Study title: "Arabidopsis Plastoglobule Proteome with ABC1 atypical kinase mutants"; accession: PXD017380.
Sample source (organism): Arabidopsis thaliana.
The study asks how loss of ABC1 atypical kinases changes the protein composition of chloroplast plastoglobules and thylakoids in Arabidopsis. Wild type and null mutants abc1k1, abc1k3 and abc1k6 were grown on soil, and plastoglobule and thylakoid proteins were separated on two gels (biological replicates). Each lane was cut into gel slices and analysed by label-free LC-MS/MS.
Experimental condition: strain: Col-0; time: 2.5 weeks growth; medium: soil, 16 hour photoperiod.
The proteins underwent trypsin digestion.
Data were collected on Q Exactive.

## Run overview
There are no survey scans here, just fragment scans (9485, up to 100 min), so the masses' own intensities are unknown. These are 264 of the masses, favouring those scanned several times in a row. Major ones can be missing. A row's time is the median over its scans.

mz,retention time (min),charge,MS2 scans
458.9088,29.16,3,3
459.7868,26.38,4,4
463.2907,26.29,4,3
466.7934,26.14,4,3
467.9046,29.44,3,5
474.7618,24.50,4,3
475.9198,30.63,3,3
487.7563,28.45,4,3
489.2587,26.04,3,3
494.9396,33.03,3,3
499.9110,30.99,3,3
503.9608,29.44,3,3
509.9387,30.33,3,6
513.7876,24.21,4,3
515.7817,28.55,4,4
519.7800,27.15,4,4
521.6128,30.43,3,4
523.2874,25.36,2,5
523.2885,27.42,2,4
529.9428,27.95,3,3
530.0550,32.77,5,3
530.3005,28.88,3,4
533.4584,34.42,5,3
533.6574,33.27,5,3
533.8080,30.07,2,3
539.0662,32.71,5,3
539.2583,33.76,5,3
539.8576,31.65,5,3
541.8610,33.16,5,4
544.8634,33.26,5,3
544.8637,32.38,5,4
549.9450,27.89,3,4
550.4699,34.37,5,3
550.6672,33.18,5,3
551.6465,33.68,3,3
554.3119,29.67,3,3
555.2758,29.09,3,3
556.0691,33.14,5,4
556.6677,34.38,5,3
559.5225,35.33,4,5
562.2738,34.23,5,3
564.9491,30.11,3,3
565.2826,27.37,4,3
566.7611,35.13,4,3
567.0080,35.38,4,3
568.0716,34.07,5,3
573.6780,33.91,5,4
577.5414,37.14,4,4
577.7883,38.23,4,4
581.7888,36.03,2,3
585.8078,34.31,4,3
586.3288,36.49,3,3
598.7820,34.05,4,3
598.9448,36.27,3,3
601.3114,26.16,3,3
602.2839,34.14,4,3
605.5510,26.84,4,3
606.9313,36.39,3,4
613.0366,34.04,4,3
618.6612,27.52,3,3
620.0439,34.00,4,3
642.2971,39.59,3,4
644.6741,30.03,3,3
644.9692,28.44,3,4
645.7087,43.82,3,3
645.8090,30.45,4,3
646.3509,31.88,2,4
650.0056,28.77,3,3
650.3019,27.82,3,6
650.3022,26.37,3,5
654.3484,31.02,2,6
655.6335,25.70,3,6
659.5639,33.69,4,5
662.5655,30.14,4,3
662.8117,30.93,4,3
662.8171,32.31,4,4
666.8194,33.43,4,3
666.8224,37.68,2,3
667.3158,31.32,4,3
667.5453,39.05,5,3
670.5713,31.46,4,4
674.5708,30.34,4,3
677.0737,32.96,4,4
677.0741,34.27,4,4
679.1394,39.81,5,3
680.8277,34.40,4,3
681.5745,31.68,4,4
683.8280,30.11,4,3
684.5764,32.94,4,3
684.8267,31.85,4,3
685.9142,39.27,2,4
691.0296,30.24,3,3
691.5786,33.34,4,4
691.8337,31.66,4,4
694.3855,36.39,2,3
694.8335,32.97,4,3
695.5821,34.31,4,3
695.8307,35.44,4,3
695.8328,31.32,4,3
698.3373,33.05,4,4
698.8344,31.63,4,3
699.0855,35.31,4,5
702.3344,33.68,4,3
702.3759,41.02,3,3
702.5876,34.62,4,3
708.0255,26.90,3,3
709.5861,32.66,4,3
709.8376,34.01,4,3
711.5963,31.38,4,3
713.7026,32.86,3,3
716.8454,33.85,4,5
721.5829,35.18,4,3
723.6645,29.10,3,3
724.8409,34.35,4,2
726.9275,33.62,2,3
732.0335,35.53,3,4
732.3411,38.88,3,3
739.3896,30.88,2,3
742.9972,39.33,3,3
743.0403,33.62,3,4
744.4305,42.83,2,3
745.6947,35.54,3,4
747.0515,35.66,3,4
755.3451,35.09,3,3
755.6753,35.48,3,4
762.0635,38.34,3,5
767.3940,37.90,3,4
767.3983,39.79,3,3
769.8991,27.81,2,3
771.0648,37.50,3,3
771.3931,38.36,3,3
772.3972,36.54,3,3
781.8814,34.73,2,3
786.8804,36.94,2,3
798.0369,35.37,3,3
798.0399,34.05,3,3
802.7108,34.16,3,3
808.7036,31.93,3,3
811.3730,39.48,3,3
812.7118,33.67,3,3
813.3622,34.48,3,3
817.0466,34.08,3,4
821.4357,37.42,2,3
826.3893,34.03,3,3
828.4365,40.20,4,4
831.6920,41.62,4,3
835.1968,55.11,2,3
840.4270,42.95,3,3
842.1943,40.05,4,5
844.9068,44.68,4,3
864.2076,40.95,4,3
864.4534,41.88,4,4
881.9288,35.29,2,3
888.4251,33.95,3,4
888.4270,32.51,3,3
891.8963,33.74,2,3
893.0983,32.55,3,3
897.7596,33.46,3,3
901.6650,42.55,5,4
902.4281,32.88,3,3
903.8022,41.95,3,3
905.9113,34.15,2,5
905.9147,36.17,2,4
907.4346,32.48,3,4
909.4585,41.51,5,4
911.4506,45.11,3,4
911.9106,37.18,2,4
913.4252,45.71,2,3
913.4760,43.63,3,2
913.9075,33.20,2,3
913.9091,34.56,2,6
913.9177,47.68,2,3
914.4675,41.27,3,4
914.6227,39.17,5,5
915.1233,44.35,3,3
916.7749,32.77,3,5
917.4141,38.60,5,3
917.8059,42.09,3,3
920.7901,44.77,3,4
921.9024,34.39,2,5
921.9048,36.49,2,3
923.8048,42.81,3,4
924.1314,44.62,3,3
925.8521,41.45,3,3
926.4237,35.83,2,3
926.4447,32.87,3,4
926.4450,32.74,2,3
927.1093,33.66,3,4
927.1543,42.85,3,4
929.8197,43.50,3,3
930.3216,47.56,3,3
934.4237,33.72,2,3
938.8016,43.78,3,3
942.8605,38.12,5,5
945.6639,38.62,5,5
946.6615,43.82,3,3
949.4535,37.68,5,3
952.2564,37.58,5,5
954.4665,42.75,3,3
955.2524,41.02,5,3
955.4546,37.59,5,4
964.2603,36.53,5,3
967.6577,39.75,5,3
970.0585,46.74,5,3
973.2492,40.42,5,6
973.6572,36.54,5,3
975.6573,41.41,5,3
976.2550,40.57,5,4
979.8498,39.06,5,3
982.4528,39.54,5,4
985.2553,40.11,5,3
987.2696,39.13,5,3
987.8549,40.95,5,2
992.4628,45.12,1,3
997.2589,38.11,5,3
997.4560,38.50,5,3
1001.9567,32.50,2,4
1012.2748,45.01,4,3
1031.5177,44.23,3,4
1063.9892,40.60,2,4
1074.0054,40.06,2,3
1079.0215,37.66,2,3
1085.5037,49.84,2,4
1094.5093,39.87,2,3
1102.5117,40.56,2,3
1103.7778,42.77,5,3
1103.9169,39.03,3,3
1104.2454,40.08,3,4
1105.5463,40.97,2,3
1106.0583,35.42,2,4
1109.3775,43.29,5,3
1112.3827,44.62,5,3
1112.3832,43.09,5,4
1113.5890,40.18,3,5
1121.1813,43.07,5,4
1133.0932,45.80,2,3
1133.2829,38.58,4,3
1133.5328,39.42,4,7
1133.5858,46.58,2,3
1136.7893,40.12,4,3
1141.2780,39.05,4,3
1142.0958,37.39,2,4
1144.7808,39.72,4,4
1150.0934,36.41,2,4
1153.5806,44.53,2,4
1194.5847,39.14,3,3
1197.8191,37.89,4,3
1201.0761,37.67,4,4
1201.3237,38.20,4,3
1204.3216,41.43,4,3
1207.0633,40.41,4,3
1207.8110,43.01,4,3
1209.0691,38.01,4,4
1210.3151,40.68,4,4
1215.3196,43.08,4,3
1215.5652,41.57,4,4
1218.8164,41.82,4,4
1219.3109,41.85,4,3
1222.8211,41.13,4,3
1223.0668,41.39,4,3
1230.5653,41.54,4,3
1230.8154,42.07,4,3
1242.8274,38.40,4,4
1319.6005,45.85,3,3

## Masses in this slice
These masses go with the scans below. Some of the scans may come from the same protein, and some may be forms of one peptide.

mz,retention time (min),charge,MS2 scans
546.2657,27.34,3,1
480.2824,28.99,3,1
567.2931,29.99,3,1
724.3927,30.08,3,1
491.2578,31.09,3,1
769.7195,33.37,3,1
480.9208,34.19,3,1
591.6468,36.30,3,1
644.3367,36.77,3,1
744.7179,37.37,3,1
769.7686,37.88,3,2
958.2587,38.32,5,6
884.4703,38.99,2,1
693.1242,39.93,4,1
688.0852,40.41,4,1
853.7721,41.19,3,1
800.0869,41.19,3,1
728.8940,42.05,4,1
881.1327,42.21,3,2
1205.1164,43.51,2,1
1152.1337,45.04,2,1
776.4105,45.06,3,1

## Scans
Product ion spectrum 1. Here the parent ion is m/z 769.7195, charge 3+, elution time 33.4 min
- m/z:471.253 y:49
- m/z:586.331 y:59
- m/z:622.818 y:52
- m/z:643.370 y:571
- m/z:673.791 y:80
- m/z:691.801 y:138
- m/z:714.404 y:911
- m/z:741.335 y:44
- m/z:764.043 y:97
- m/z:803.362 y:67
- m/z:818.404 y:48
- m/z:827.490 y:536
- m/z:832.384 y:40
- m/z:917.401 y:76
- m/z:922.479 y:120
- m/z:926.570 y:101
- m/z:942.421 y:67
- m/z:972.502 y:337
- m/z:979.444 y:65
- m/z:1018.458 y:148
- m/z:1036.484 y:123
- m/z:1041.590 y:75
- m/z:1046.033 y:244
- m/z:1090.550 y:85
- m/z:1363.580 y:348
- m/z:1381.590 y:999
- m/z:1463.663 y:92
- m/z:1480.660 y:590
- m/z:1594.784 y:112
Best hit: ESFTNTRAETEDVIAGWRPK (confidence 90%)
Matched peaks: 643.370 (y5) | 714.404 (y6) | 827.490 (y7) | 926.570 (y8) | 1041.590 (y9) | 972.502 (y17++) | 1046.033 (y18++) | 1036.484 (b9) | 1381.590 (b12) | 1480.660 (b13) | 1018.458 (b9-H2O) | 1363.580 (b12-H2O) | 764.043 (p-NH3+++)

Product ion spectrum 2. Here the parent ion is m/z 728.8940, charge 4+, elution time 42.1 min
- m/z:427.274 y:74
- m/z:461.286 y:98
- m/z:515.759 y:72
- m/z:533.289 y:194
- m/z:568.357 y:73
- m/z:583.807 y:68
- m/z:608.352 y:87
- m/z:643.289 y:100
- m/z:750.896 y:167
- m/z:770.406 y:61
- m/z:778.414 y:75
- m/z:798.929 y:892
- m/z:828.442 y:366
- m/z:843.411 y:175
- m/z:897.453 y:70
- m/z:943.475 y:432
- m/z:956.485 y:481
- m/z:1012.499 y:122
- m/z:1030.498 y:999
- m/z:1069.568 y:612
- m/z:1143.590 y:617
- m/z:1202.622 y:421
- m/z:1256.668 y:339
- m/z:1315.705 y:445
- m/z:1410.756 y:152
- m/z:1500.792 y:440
Best hit: FVLITVHDYNLPPFILSN(+0.98)GYFTGKR (confidence 90%)
Matched peaks: 461.286 (y4) | 608.352 (y5) | 828.442 (y7) | 943.475 (y8) | 1030.498 (y9) | 515.759 (y9++) | 1143.590 (y10) | 1256.668 (y11) | 1500.792 (y13) | 750.896 (y13++) | 533.289 (y14+++) | 1202.622 (b10) | 1315.705 (b11) | 1012.499 (y9-H2O)

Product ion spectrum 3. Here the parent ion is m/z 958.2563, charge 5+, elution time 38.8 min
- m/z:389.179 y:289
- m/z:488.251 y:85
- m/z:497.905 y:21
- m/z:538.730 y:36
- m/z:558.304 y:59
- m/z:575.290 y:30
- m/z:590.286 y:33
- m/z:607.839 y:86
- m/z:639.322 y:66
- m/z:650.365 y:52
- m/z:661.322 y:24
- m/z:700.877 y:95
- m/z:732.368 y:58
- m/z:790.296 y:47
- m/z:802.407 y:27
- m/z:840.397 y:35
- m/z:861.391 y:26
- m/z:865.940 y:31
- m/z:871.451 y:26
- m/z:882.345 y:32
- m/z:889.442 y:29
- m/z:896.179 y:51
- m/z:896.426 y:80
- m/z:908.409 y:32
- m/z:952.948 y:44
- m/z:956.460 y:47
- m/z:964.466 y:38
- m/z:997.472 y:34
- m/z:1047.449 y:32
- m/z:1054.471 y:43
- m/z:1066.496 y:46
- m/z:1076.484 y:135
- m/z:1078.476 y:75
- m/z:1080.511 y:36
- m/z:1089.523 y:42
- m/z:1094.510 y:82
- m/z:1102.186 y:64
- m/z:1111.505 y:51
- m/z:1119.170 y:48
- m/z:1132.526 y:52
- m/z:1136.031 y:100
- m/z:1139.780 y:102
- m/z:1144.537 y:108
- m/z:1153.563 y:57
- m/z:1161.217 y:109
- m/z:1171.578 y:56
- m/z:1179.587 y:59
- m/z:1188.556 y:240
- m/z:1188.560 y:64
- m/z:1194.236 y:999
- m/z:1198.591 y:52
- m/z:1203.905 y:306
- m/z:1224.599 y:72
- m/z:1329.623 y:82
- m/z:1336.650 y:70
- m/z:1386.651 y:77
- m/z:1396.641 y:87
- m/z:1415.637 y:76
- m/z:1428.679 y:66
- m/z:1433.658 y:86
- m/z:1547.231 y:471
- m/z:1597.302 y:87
Best hit: no reliable match

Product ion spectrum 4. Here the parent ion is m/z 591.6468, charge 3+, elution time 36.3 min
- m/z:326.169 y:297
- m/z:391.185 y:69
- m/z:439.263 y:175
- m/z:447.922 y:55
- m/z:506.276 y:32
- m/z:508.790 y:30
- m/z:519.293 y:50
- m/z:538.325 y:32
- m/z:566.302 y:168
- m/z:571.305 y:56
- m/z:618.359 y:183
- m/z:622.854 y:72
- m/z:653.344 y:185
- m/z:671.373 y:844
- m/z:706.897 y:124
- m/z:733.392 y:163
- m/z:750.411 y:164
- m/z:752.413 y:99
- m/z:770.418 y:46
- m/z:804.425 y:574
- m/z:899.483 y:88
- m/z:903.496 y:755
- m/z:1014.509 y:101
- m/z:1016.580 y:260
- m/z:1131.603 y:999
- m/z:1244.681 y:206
Best hit: SWSAPIDIVADVKSER (confidence 99%)
Matched peaks: 519.293 (y4) | 618.359 (y5) | 733.392 (y6) | 804.425 (y7) | 903.496 (y8) | 1016.580 (y9) | 508.790 (y9++) | 1131.603 (y10) | 566.302 (y10++) | 1244.681 (y11) | 622.854 (y11++) | 671.373 (y12++) | 706.897 (y13++) | 750.411 (y14++) | 538.325 (internal-PIDIV)

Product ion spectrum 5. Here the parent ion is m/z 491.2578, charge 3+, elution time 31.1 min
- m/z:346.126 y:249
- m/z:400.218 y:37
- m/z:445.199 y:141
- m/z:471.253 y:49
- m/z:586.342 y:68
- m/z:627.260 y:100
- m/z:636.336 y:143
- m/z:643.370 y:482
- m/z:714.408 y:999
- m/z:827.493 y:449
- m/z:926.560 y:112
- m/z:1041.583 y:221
Against scan 1, the neutral mass is about 835.39 Da lighter. Shared peaks include scan 1's y5, y6, y7, y8 and y9.
Best hit: AETEDVIAGWRPK (confidence 99%)
Matched peaks: 586.342 (y4) | 643.370 (y5) | 714.408 (y6) | 827.493 (y7) | 926.560 (y8) | 1041.583 (y9) | 636.336 (y11++) | 627.260 (b6-H2O) | 346.126 (internal-TED)

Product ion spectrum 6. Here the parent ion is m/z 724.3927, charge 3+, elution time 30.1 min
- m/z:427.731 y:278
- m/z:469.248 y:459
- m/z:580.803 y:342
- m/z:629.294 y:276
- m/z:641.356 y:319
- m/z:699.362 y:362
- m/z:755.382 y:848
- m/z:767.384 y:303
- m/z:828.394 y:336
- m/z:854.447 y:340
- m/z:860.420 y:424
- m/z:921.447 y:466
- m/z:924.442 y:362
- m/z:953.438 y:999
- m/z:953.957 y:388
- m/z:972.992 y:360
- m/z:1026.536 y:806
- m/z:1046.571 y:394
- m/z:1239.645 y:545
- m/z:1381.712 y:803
Best hit: RINGEANVTAVNAAKDFGVPK (confidence 90%)
Matched peaks: 1046.571 (y10) | 755.382 (b7) | 854.447 (b8) | 427.731 (b8++) | 1026.536 (b10) | 1239.645 (b12) | 1381.712 (b14) | 469.248 (b9-H2O++)

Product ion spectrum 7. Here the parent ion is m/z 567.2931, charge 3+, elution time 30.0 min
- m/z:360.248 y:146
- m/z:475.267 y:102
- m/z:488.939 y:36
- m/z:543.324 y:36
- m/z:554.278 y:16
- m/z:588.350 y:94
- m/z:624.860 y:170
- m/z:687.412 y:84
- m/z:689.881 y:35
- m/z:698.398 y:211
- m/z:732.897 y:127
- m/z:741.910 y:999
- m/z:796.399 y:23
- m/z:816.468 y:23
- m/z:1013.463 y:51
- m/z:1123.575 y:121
Best hit: GC(+57.02)SFYRLEVIDGKR (confidence 99%)
Matched peaks: 475.267 (y4) | 588.350 (y5) | 687.412 (y6) | 816.468 (y7) | 543.324 (y9++) | 624.860 (y10++) | 698.398 (y11++) | 741.910 (y12++) | 1013.463 (b8) | 689.881 (y11-NH3++) | 732.897 (y12-H2O++) | 554.278 (internal-SFYR)

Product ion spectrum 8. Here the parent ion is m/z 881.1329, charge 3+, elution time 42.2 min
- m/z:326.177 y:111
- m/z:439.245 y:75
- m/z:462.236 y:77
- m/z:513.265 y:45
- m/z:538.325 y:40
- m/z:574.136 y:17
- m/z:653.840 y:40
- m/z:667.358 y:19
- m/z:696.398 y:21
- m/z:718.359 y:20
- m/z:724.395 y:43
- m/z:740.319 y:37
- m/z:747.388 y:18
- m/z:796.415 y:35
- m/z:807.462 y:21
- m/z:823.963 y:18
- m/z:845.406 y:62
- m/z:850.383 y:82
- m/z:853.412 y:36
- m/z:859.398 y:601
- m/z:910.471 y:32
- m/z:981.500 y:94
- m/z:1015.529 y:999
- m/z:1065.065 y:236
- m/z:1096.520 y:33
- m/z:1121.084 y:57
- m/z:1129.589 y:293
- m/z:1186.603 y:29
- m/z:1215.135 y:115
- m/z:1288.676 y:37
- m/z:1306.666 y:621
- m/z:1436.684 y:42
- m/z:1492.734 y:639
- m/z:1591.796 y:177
Best hit: VNGIEVPLDLVGEPLDKIYDSAER (confidence 99%)
Matched peaks: 462.236 (y4) | 740.319 (y6) | 853.412 (y7) | 981.500 (y8) | 1096.520 (y9) | 1306.666 (y11) | 653.840 (y11++) | 718.359 (y12++) | 1492.734 (y13) | 1591.796 (y14) | 796.415 (y14++) | 910.471 (y16++) | 1015.529 (y18++) | 1065.065 (y19++) | 1129.589 (y20++) | 513.265 (b5) | 1288.676 (y11-H2O) | 1121.084 (y20-NH3++) | 538.325 (internal-PLDLV)

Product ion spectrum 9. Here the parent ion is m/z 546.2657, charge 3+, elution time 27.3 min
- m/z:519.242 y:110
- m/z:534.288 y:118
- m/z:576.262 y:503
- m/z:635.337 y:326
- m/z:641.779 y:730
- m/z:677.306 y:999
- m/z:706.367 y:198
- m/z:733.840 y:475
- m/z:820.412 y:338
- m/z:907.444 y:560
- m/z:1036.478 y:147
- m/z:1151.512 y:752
Best hit: GILAMDESNATC(+57.02)GK(+14.02)R (confidence 85%) or anything else (confidence 15%)
Matched peaks: 534.288 (y4) | 635.337 (y5) | 706.367 (y6) | 820.412 (y7) | 907.444 (y8) | 1036.478 (y9) | 1151.512 (y10) | 576.262 (y10++) | 641.779 (y11++) | 677.306 (y12++) | 733.840 (y13++)

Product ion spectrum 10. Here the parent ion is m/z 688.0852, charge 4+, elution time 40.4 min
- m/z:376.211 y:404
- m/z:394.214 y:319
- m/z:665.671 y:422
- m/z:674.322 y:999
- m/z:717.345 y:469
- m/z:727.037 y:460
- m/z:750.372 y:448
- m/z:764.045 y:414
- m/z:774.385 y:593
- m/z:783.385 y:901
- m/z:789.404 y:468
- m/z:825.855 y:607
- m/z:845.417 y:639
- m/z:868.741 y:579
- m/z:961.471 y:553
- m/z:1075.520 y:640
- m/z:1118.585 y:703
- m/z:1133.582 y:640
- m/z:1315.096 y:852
Best hit: no peptide assigned

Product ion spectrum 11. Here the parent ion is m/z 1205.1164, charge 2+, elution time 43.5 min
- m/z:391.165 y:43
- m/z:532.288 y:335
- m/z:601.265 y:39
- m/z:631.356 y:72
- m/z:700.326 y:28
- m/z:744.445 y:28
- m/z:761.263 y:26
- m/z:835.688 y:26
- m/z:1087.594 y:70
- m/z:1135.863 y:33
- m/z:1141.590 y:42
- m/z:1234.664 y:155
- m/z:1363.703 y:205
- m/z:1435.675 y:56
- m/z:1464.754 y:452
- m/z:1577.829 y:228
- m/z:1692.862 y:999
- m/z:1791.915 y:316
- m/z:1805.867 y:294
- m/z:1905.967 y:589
Best hit: FDGAINVDITEFQTNLVPYPR (confidence 99%)
Matched peaks: 532.288 (y4) | 631.356 (y5) | 744.445 (y6) | 1087.594 (y9) | 1234.664 (y10) | 1363.703 (y11) | 1464.754 (y12) | 1577.829 (y13) | 1692.862 (y14) | 1791.915 (y15) | 1905.967 (y16) | 391.165 (b4) | 601.265 (b6-NH3) | 700.326 (b7-NH3)

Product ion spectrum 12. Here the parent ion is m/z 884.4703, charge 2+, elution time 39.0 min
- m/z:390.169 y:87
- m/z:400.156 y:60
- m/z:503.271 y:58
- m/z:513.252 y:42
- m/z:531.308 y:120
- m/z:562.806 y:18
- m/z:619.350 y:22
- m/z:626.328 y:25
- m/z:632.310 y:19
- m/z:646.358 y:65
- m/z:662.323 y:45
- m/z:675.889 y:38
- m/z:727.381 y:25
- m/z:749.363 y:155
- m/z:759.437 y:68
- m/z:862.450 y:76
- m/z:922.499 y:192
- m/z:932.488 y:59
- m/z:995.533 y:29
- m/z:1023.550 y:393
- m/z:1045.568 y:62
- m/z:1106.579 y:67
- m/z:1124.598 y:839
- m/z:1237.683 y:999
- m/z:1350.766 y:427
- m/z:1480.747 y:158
Best hit: GSSWLLTTYLDKDLR (confidence 99%)
Matched peaks: 646.358 (y5) | 759.437 (y6) | 922.499 (y7) | 1023.550 (y8) | 1124.598 (y9) | 562.806 (y9++) | 1237.683 (y10) | 619.350 (y10++) | 1350.766 (y11) | 675.889 (y11++) | 1480.747 (b13) | 503.271 (y8-H2O++) | 1106.579 (y9-H2O) | 513.252 (b5-H2O) | 626.328 (b6-H2O) | 727.381 (b7-H2O)

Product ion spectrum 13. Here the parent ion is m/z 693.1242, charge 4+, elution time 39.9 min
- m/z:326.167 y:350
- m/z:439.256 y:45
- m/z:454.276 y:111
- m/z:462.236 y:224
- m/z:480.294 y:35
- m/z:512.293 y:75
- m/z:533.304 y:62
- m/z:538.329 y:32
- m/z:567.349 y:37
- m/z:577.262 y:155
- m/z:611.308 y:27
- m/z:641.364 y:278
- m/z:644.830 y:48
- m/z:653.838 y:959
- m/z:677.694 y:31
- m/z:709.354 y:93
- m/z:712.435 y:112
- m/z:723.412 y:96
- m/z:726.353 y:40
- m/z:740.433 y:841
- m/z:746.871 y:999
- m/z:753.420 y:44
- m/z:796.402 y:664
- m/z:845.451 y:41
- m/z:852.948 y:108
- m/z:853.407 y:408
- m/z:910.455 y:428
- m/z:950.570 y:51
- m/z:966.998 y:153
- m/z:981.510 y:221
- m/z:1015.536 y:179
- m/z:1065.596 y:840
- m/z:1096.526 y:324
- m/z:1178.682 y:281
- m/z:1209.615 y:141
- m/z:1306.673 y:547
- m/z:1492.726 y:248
Relative to scan 8, the neutral mass is about 128.09 Da heavier. Recurring here: that scan's y8, y9, y11, y11++, y13, y14++, y16++ and y18++. Shifted by that mass: scan 8's b5 to 641.364 (b6 here).
Best hit: KVNGIEVPLDLVGEPLDKIYDSAER (confidence 99%)
Matched peaks: 462.236 (y4) | 577.262 (y5) | 853.407 (y7) | 981.510 (y8) | 1096.526 (y9) | 1209.615 (y10) | 1306.673 (y11) | 653.838 (y11++) | 1492.726 (y13) | 746.871 (y13++) | 796.402 (y14++) | 852.948 (y15++) | 910.455 (y16++) | 966.998 (y17++) | 1015.536 (y18++) | 641.364 (b6) | 740.433 (b7) | 950.570 (b9) | 1065.596 (b10) | 533.304 (b10++) | 1178.682 (b11) | 644.830 (y11-H2O++) | 709.354 (y12-H2O++) | 723.412 (b7-NH3) | 712.435 (a7) | 439.256 (internal-IEVP) | 538.329 (internal-PLDLV) | 567.349 (internal-PLDKI)

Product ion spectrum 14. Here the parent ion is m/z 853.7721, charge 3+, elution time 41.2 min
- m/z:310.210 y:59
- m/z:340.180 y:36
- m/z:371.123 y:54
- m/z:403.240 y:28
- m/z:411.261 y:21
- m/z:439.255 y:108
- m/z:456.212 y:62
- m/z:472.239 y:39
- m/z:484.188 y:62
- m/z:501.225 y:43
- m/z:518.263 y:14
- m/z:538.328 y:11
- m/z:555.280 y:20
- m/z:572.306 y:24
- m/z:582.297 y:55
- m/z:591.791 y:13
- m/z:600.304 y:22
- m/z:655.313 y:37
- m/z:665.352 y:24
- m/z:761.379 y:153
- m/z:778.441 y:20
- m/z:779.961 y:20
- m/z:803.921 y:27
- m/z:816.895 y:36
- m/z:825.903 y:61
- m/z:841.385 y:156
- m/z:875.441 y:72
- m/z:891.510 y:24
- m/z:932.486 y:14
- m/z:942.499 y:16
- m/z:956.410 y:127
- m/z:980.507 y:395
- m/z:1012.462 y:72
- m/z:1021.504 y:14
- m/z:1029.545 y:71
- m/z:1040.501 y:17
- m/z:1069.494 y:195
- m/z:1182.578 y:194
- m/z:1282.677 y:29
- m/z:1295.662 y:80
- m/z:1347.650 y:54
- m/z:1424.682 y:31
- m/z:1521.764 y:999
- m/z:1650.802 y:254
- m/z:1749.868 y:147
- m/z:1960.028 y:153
Best hit: QDSGLVPIVEPEILLDGEHDIDR (confidence 99%)
Matched peaks: 518.263 (y4) | 655.313 (y5) | 841.385 (y7) | 956.410 (y8) | 1069.494 (y9) | 1182.578 (y10) | 591.791 (y10++) | 1295.662 (y11) | 1424.682 (y12) | 1521.764 (y13) | 761.379 (y13++) | 1650.802 (y14) | 825.903 (y14++) | 1749.868 (y15) | 875.441 (y15++) | 1960.028 (y17) | 980.507 (y17++) | 501.225 (b5) | 600.304 (b6) | 816.895 (y14-H2O++) | 371.123 (b4-NH3) | 582.297 (b6-H2O) | 891.510 (b9-H2O) | 1021.504 (b10-NH3) | 572.306 (a6) | 439.255 (internal-PIVE) | 665.352 (internal-PIVEPE)

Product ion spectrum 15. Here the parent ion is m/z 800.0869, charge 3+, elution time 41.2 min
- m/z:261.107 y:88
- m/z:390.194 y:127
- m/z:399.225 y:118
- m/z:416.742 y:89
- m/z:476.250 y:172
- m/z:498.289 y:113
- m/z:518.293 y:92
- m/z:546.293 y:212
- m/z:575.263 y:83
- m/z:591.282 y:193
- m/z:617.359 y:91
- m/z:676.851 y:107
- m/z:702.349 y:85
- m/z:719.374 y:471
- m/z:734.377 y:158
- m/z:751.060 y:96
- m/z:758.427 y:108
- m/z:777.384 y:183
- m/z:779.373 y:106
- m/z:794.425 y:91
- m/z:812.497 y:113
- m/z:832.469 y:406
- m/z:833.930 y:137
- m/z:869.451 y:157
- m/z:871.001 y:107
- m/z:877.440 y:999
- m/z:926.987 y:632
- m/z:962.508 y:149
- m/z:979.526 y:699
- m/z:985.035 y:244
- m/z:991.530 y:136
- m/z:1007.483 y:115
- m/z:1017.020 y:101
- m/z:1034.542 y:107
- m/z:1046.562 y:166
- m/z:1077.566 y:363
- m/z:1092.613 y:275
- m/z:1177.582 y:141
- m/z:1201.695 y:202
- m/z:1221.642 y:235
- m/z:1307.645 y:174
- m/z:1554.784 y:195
Best hit: FPSTLVSLSNMEIFIKDNNTK (confidence 99%)
Matched peaks: 476.250 (y4) | 591.282 (y5) | 719.374 (y6) | 832.469 (y7) | 979.526 (y8) | 1092.613 (y9) | 1221.642 (y10) | 676.851 (y11++) | 777.384 (y13++) | 833.930 (y14++) | 877.440 (y15++) | 926.987 (y16++) | 1077.566 (y19++) | 751.060 (y20+++) | 546.293 (b5) | 1046.562 (b10) | 1177.582 (b11) | 702.349 (y6-NH3) | 962.508 (y8-NH3) | 794.425 (p-NH3+++) | 399.225 (internal-PSTL)

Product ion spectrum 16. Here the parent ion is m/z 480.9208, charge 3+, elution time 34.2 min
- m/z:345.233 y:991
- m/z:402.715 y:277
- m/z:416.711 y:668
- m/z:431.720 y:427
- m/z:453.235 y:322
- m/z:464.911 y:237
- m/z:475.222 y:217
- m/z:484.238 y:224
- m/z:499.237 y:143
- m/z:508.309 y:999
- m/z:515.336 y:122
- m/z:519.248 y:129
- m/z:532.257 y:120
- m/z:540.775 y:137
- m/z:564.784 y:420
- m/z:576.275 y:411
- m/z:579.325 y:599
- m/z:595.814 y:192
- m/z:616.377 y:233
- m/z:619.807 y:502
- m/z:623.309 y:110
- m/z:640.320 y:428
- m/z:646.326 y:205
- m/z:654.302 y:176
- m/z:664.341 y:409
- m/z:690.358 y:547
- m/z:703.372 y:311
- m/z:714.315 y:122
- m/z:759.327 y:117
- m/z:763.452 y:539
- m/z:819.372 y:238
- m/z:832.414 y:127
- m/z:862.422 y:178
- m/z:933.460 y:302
Best hit: IAQIPVSEAYLGR with an aluminium ion in place of three protons (+23.958 Da); the site is not settled (confidence 40%) or anything else (confidence 60%)
Matched peaks: 579.325 (y5) | 564.784 (y10++) | 862.422 (b8) | 933.460 (b9) | 714.315 (y6-H2O) | 499.237 (y9-H2O++) | 619.807 (y11-H2O++)

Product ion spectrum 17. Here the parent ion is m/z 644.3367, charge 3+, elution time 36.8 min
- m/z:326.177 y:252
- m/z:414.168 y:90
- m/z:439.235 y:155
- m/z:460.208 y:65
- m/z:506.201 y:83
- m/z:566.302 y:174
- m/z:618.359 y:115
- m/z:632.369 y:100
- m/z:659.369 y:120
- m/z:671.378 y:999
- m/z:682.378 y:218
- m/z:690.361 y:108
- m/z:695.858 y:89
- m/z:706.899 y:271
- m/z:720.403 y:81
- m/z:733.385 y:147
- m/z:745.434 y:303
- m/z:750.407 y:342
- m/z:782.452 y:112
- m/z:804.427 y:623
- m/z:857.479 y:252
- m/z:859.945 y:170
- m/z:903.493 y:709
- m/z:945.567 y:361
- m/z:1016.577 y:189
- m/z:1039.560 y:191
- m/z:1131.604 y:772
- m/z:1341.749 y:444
Compared with scan 4, the neutral mass is about 158.07 Da heavier. Recurring here: that scan's y7, y8, y9, y10, y10++, y12++, y13++ and y14++.
Best hit: SASWSAPIDIVADVKSER (confidence 99%)
Matched peaks: 618.359 (y5) | 733.385 (y6) | 804.427 (y7) | 903.493 (y8) | 1016.577 (y9) | 1131.604 (y10) | 566.302 (y10++) | 1341.749 (y12) | 671.378 (y12++) | 706.899 (y13++) | 750.407 (y14++)

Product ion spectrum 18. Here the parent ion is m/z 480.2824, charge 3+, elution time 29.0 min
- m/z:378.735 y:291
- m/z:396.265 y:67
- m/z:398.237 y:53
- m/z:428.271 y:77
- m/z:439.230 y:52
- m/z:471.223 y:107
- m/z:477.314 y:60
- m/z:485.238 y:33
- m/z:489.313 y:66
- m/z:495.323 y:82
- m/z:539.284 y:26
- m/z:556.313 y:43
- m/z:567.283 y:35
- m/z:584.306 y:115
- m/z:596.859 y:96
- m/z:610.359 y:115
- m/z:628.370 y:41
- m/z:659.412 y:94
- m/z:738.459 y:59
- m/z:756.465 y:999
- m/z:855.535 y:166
Best hit: VEQNIVPGIKVDK (confidence 90%)
Matched peaks: 659.412 (y6) | 756.465 (y7) | 378.735 (y7++) | 855.535 (y8) | 428.271 (y8++) | 471.223 (b4) | 584.306 (b5) | 738.459 (y7-H2O) | 596.859 (y11-H2O++) | 567.283 (b5-NH3) | 556.313 (a5) | 396.265 (internal-PGIK) | 485.238 (internal-EQNI) | 610.359 (internal-PGIKVD)

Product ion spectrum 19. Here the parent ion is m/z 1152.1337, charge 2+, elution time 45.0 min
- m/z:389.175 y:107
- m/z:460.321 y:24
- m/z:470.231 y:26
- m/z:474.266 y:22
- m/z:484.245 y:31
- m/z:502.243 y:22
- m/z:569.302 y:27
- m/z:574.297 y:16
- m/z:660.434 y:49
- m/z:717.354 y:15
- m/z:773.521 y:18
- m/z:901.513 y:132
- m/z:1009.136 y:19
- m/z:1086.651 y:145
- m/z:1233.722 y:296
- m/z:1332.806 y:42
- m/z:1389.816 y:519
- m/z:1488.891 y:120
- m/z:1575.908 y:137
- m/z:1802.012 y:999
Best hit: SSVDLPESVGVFGQQISLSLLK (confidence 90%)
Matched peaks: 460.321 (y4) | 660.434 (y6) | 773.521 (y7) | 1086.651 (y10) | 1233.722 (y11) | 1332.806 (y12) | 1389.816 (y13) | 1488.891 (y14) | 1575.908 (y15) | 1802.012 (y17) | 901.513 (y17++) | 389.175 (b4) | 502.243 (b5) | 484.245 (b5-H2O) | 470.231 (internal-PESVG)

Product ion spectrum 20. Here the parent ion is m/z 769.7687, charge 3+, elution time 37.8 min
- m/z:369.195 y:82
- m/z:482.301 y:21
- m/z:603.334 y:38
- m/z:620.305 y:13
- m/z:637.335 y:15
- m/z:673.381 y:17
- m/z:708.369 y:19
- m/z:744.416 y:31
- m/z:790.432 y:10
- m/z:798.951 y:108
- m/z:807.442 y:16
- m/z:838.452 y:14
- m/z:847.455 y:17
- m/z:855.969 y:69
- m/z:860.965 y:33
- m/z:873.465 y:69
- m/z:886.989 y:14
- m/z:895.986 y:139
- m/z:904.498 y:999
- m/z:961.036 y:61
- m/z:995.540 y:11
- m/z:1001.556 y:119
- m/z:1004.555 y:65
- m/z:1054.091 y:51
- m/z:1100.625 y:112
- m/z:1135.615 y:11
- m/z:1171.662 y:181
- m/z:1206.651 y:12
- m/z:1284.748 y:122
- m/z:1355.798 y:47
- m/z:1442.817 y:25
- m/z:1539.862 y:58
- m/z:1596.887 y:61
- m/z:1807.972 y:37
Best hit: TVVSIPNGPSALAVKEAAWGLAR (confidence 99%)
Matched peaks: 673.381 (y6) | 744.416 (y7) | 873.465 (y8) | 1001.556 (y9) | 1100.625 (y10) | 1171.662 (y11) | 1284.748 (y12) | 1355.798 (y13) | 1442.817 (y14) | 1539.862 (y15) | 1596.887 (y16) | 798.951 (y16++) | 855.969 (y17++) | 1807.972 (y18) | 904.498 (y18++) | 961.036 (y19++) | 1004.555 (y20++) | 1054.091 (y21++) | 790.432 (y16-NH3++) | 895.986 (y18-NH3++) | 995.540 (y20-H2O++) | 482.301 (b5-H2O)

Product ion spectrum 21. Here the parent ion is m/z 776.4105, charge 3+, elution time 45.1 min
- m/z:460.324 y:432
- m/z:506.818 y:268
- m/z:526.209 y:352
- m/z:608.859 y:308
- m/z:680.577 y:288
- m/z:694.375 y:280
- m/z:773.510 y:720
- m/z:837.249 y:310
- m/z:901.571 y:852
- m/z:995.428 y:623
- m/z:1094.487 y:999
Best hit: SSVDLPESVGVFGQQISLSLLK + an aluminium ion in place of three protons (+23.958 Da) (site open) (confidence 40%) or anything else (confidence 60%)
Matched peaks: 773.510 (y7) | 901.571 (y8) | 526.209 (b5) | 995.428 (b10) | 1094.487 (b11) | 608.859 (y11-NH3++)

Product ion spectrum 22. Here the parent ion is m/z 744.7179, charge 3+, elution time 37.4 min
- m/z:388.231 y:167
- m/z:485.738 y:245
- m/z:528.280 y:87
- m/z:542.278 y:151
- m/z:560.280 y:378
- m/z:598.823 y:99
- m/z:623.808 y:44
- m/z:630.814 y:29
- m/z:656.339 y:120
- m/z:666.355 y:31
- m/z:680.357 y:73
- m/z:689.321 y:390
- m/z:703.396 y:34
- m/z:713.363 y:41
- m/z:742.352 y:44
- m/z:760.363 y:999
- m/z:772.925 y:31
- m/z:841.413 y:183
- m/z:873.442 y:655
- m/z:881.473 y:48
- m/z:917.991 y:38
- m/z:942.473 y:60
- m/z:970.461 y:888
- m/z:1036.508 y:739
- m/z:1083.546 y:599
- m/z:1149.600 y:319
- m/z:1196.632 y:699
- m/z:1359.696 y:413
Best hit: EMGNRITAYIIGENGYFRK (confidence 60%) or anything else (confidence 40%)
Matched peaks: 970.461 (y8) | 485.738 (y8++) | 1083.546 (y9) | 542.278 (y9++) | 1196.632 (y10) | 598.823 (y10++) | 1359.696 (y11) | 680.357 (y11++)

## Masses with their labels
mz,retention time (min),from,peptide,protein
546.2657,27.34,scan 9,GILAMDESNATC(+57.02)GK(+14.02)R,FBA2
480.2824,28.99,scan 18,VEQNIVPGIKVDK,FBA2 (or a close relative)
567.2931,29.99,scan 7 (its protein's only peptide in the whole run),GC(+57.02)SFYRLEVIDGKR,Nuclear transport factor 2 domain-containing protein (A0A654EN51) (rests on one peptide)
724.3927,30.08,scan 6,RINGEANVTAVNAAKDFGVPK,At1g32220
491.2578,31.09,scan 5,AETEDVIAGWRPK,DHAR3
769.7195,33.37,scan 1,ESFTNTRAETEDVIAGWRPK,DHAR3
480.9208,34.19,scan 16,"IAQIPVSEAYLGR, carrying an aluminium ion in place of three protons (+23.958 Da) at an undetermined site (only a guess)","atpA, if the peptide is right"
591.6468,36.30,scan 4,SWSAPIDIVADVKSER,At1g32220
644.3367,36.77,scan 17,SASWSAPIDIVADVKSER,At1g32220
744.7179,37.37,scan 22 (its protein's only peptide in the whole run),EMGNRITAYIIGENGYFRK (uncertain),"F-box domain-containing protein (A0A178VLA4), if the peptide is right (rests on one peptide)"
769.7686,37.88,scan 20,TVVSIPNGPSALAVKEAAWGLAR,FBA2 (or a close relative)
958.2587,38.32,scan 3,unlabelled,-
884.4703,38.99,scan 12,GSSWLLTTYLDKDLR,PAP3
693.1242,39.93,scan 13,KVNGIEVPLDLVGEPLDKIYDSAER,At1g32220
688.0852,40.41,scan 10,unlabelled,-
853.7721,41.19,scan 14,QDSGLVPIVEPEILLDGEHDIDR,FBA2
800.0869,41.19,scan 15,FPSTLVSLSNMEIFIKDNNTK,PAP9
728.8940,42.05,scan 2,FVLITVHDYNLPPFILSN(+0.98)GYFTGKR,At1g32220
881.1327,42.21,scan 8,VNGIEVPLDLVGEPLDKIYDSAER,At1g32220
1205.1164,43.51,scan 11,FDGAINVDITEFQTNLVPYPR,TUBA1 (or a close relative)
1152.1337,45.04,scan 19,SSVDLPESVGVFGQQISLSLLK,PAP3
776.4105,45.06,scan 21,"SSVDLPESVGVFGQQISLSLLK plus an aluminium ion in place of three protons (+23.958 Da), site not determined (only a guess)","PAP3, if the peptide is right"

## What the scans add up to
- Scans 1 and 5: 2 peptides of Glutathione S-transferase DHAR3, chloroplastic (DHAR3, Q8LE52). These scans cover residues 236-255 of its 258 residues.
- Scans 2, 4, 6, 8, 13 and 17: 6 peptides of Uncharacterized protein At1g32220, chloroplastic (At1g32220, Q9FVR6). These scans cover residues 47-64, 145-190 and 217-241 of its 296 residues.
- Scans 9, 14, 18 and 20: 4 peptides of Fructose-bisphosphate aldolase 2, chloroplastic (FBA2, Q944G9). These scans cover residues 68-82, 137-149, 188-210 and 216-238 of its 398 residues. 2 of the peptides could also come from a close relative.
- Scans 12 and 19: 2 peptides of Probable plastid-lipid-associated protein 3, chloroplastic (PAP3, O82291). These scans cover residues 288-309 and 341-355 of its 376 residues. Scan 21 may belong here too.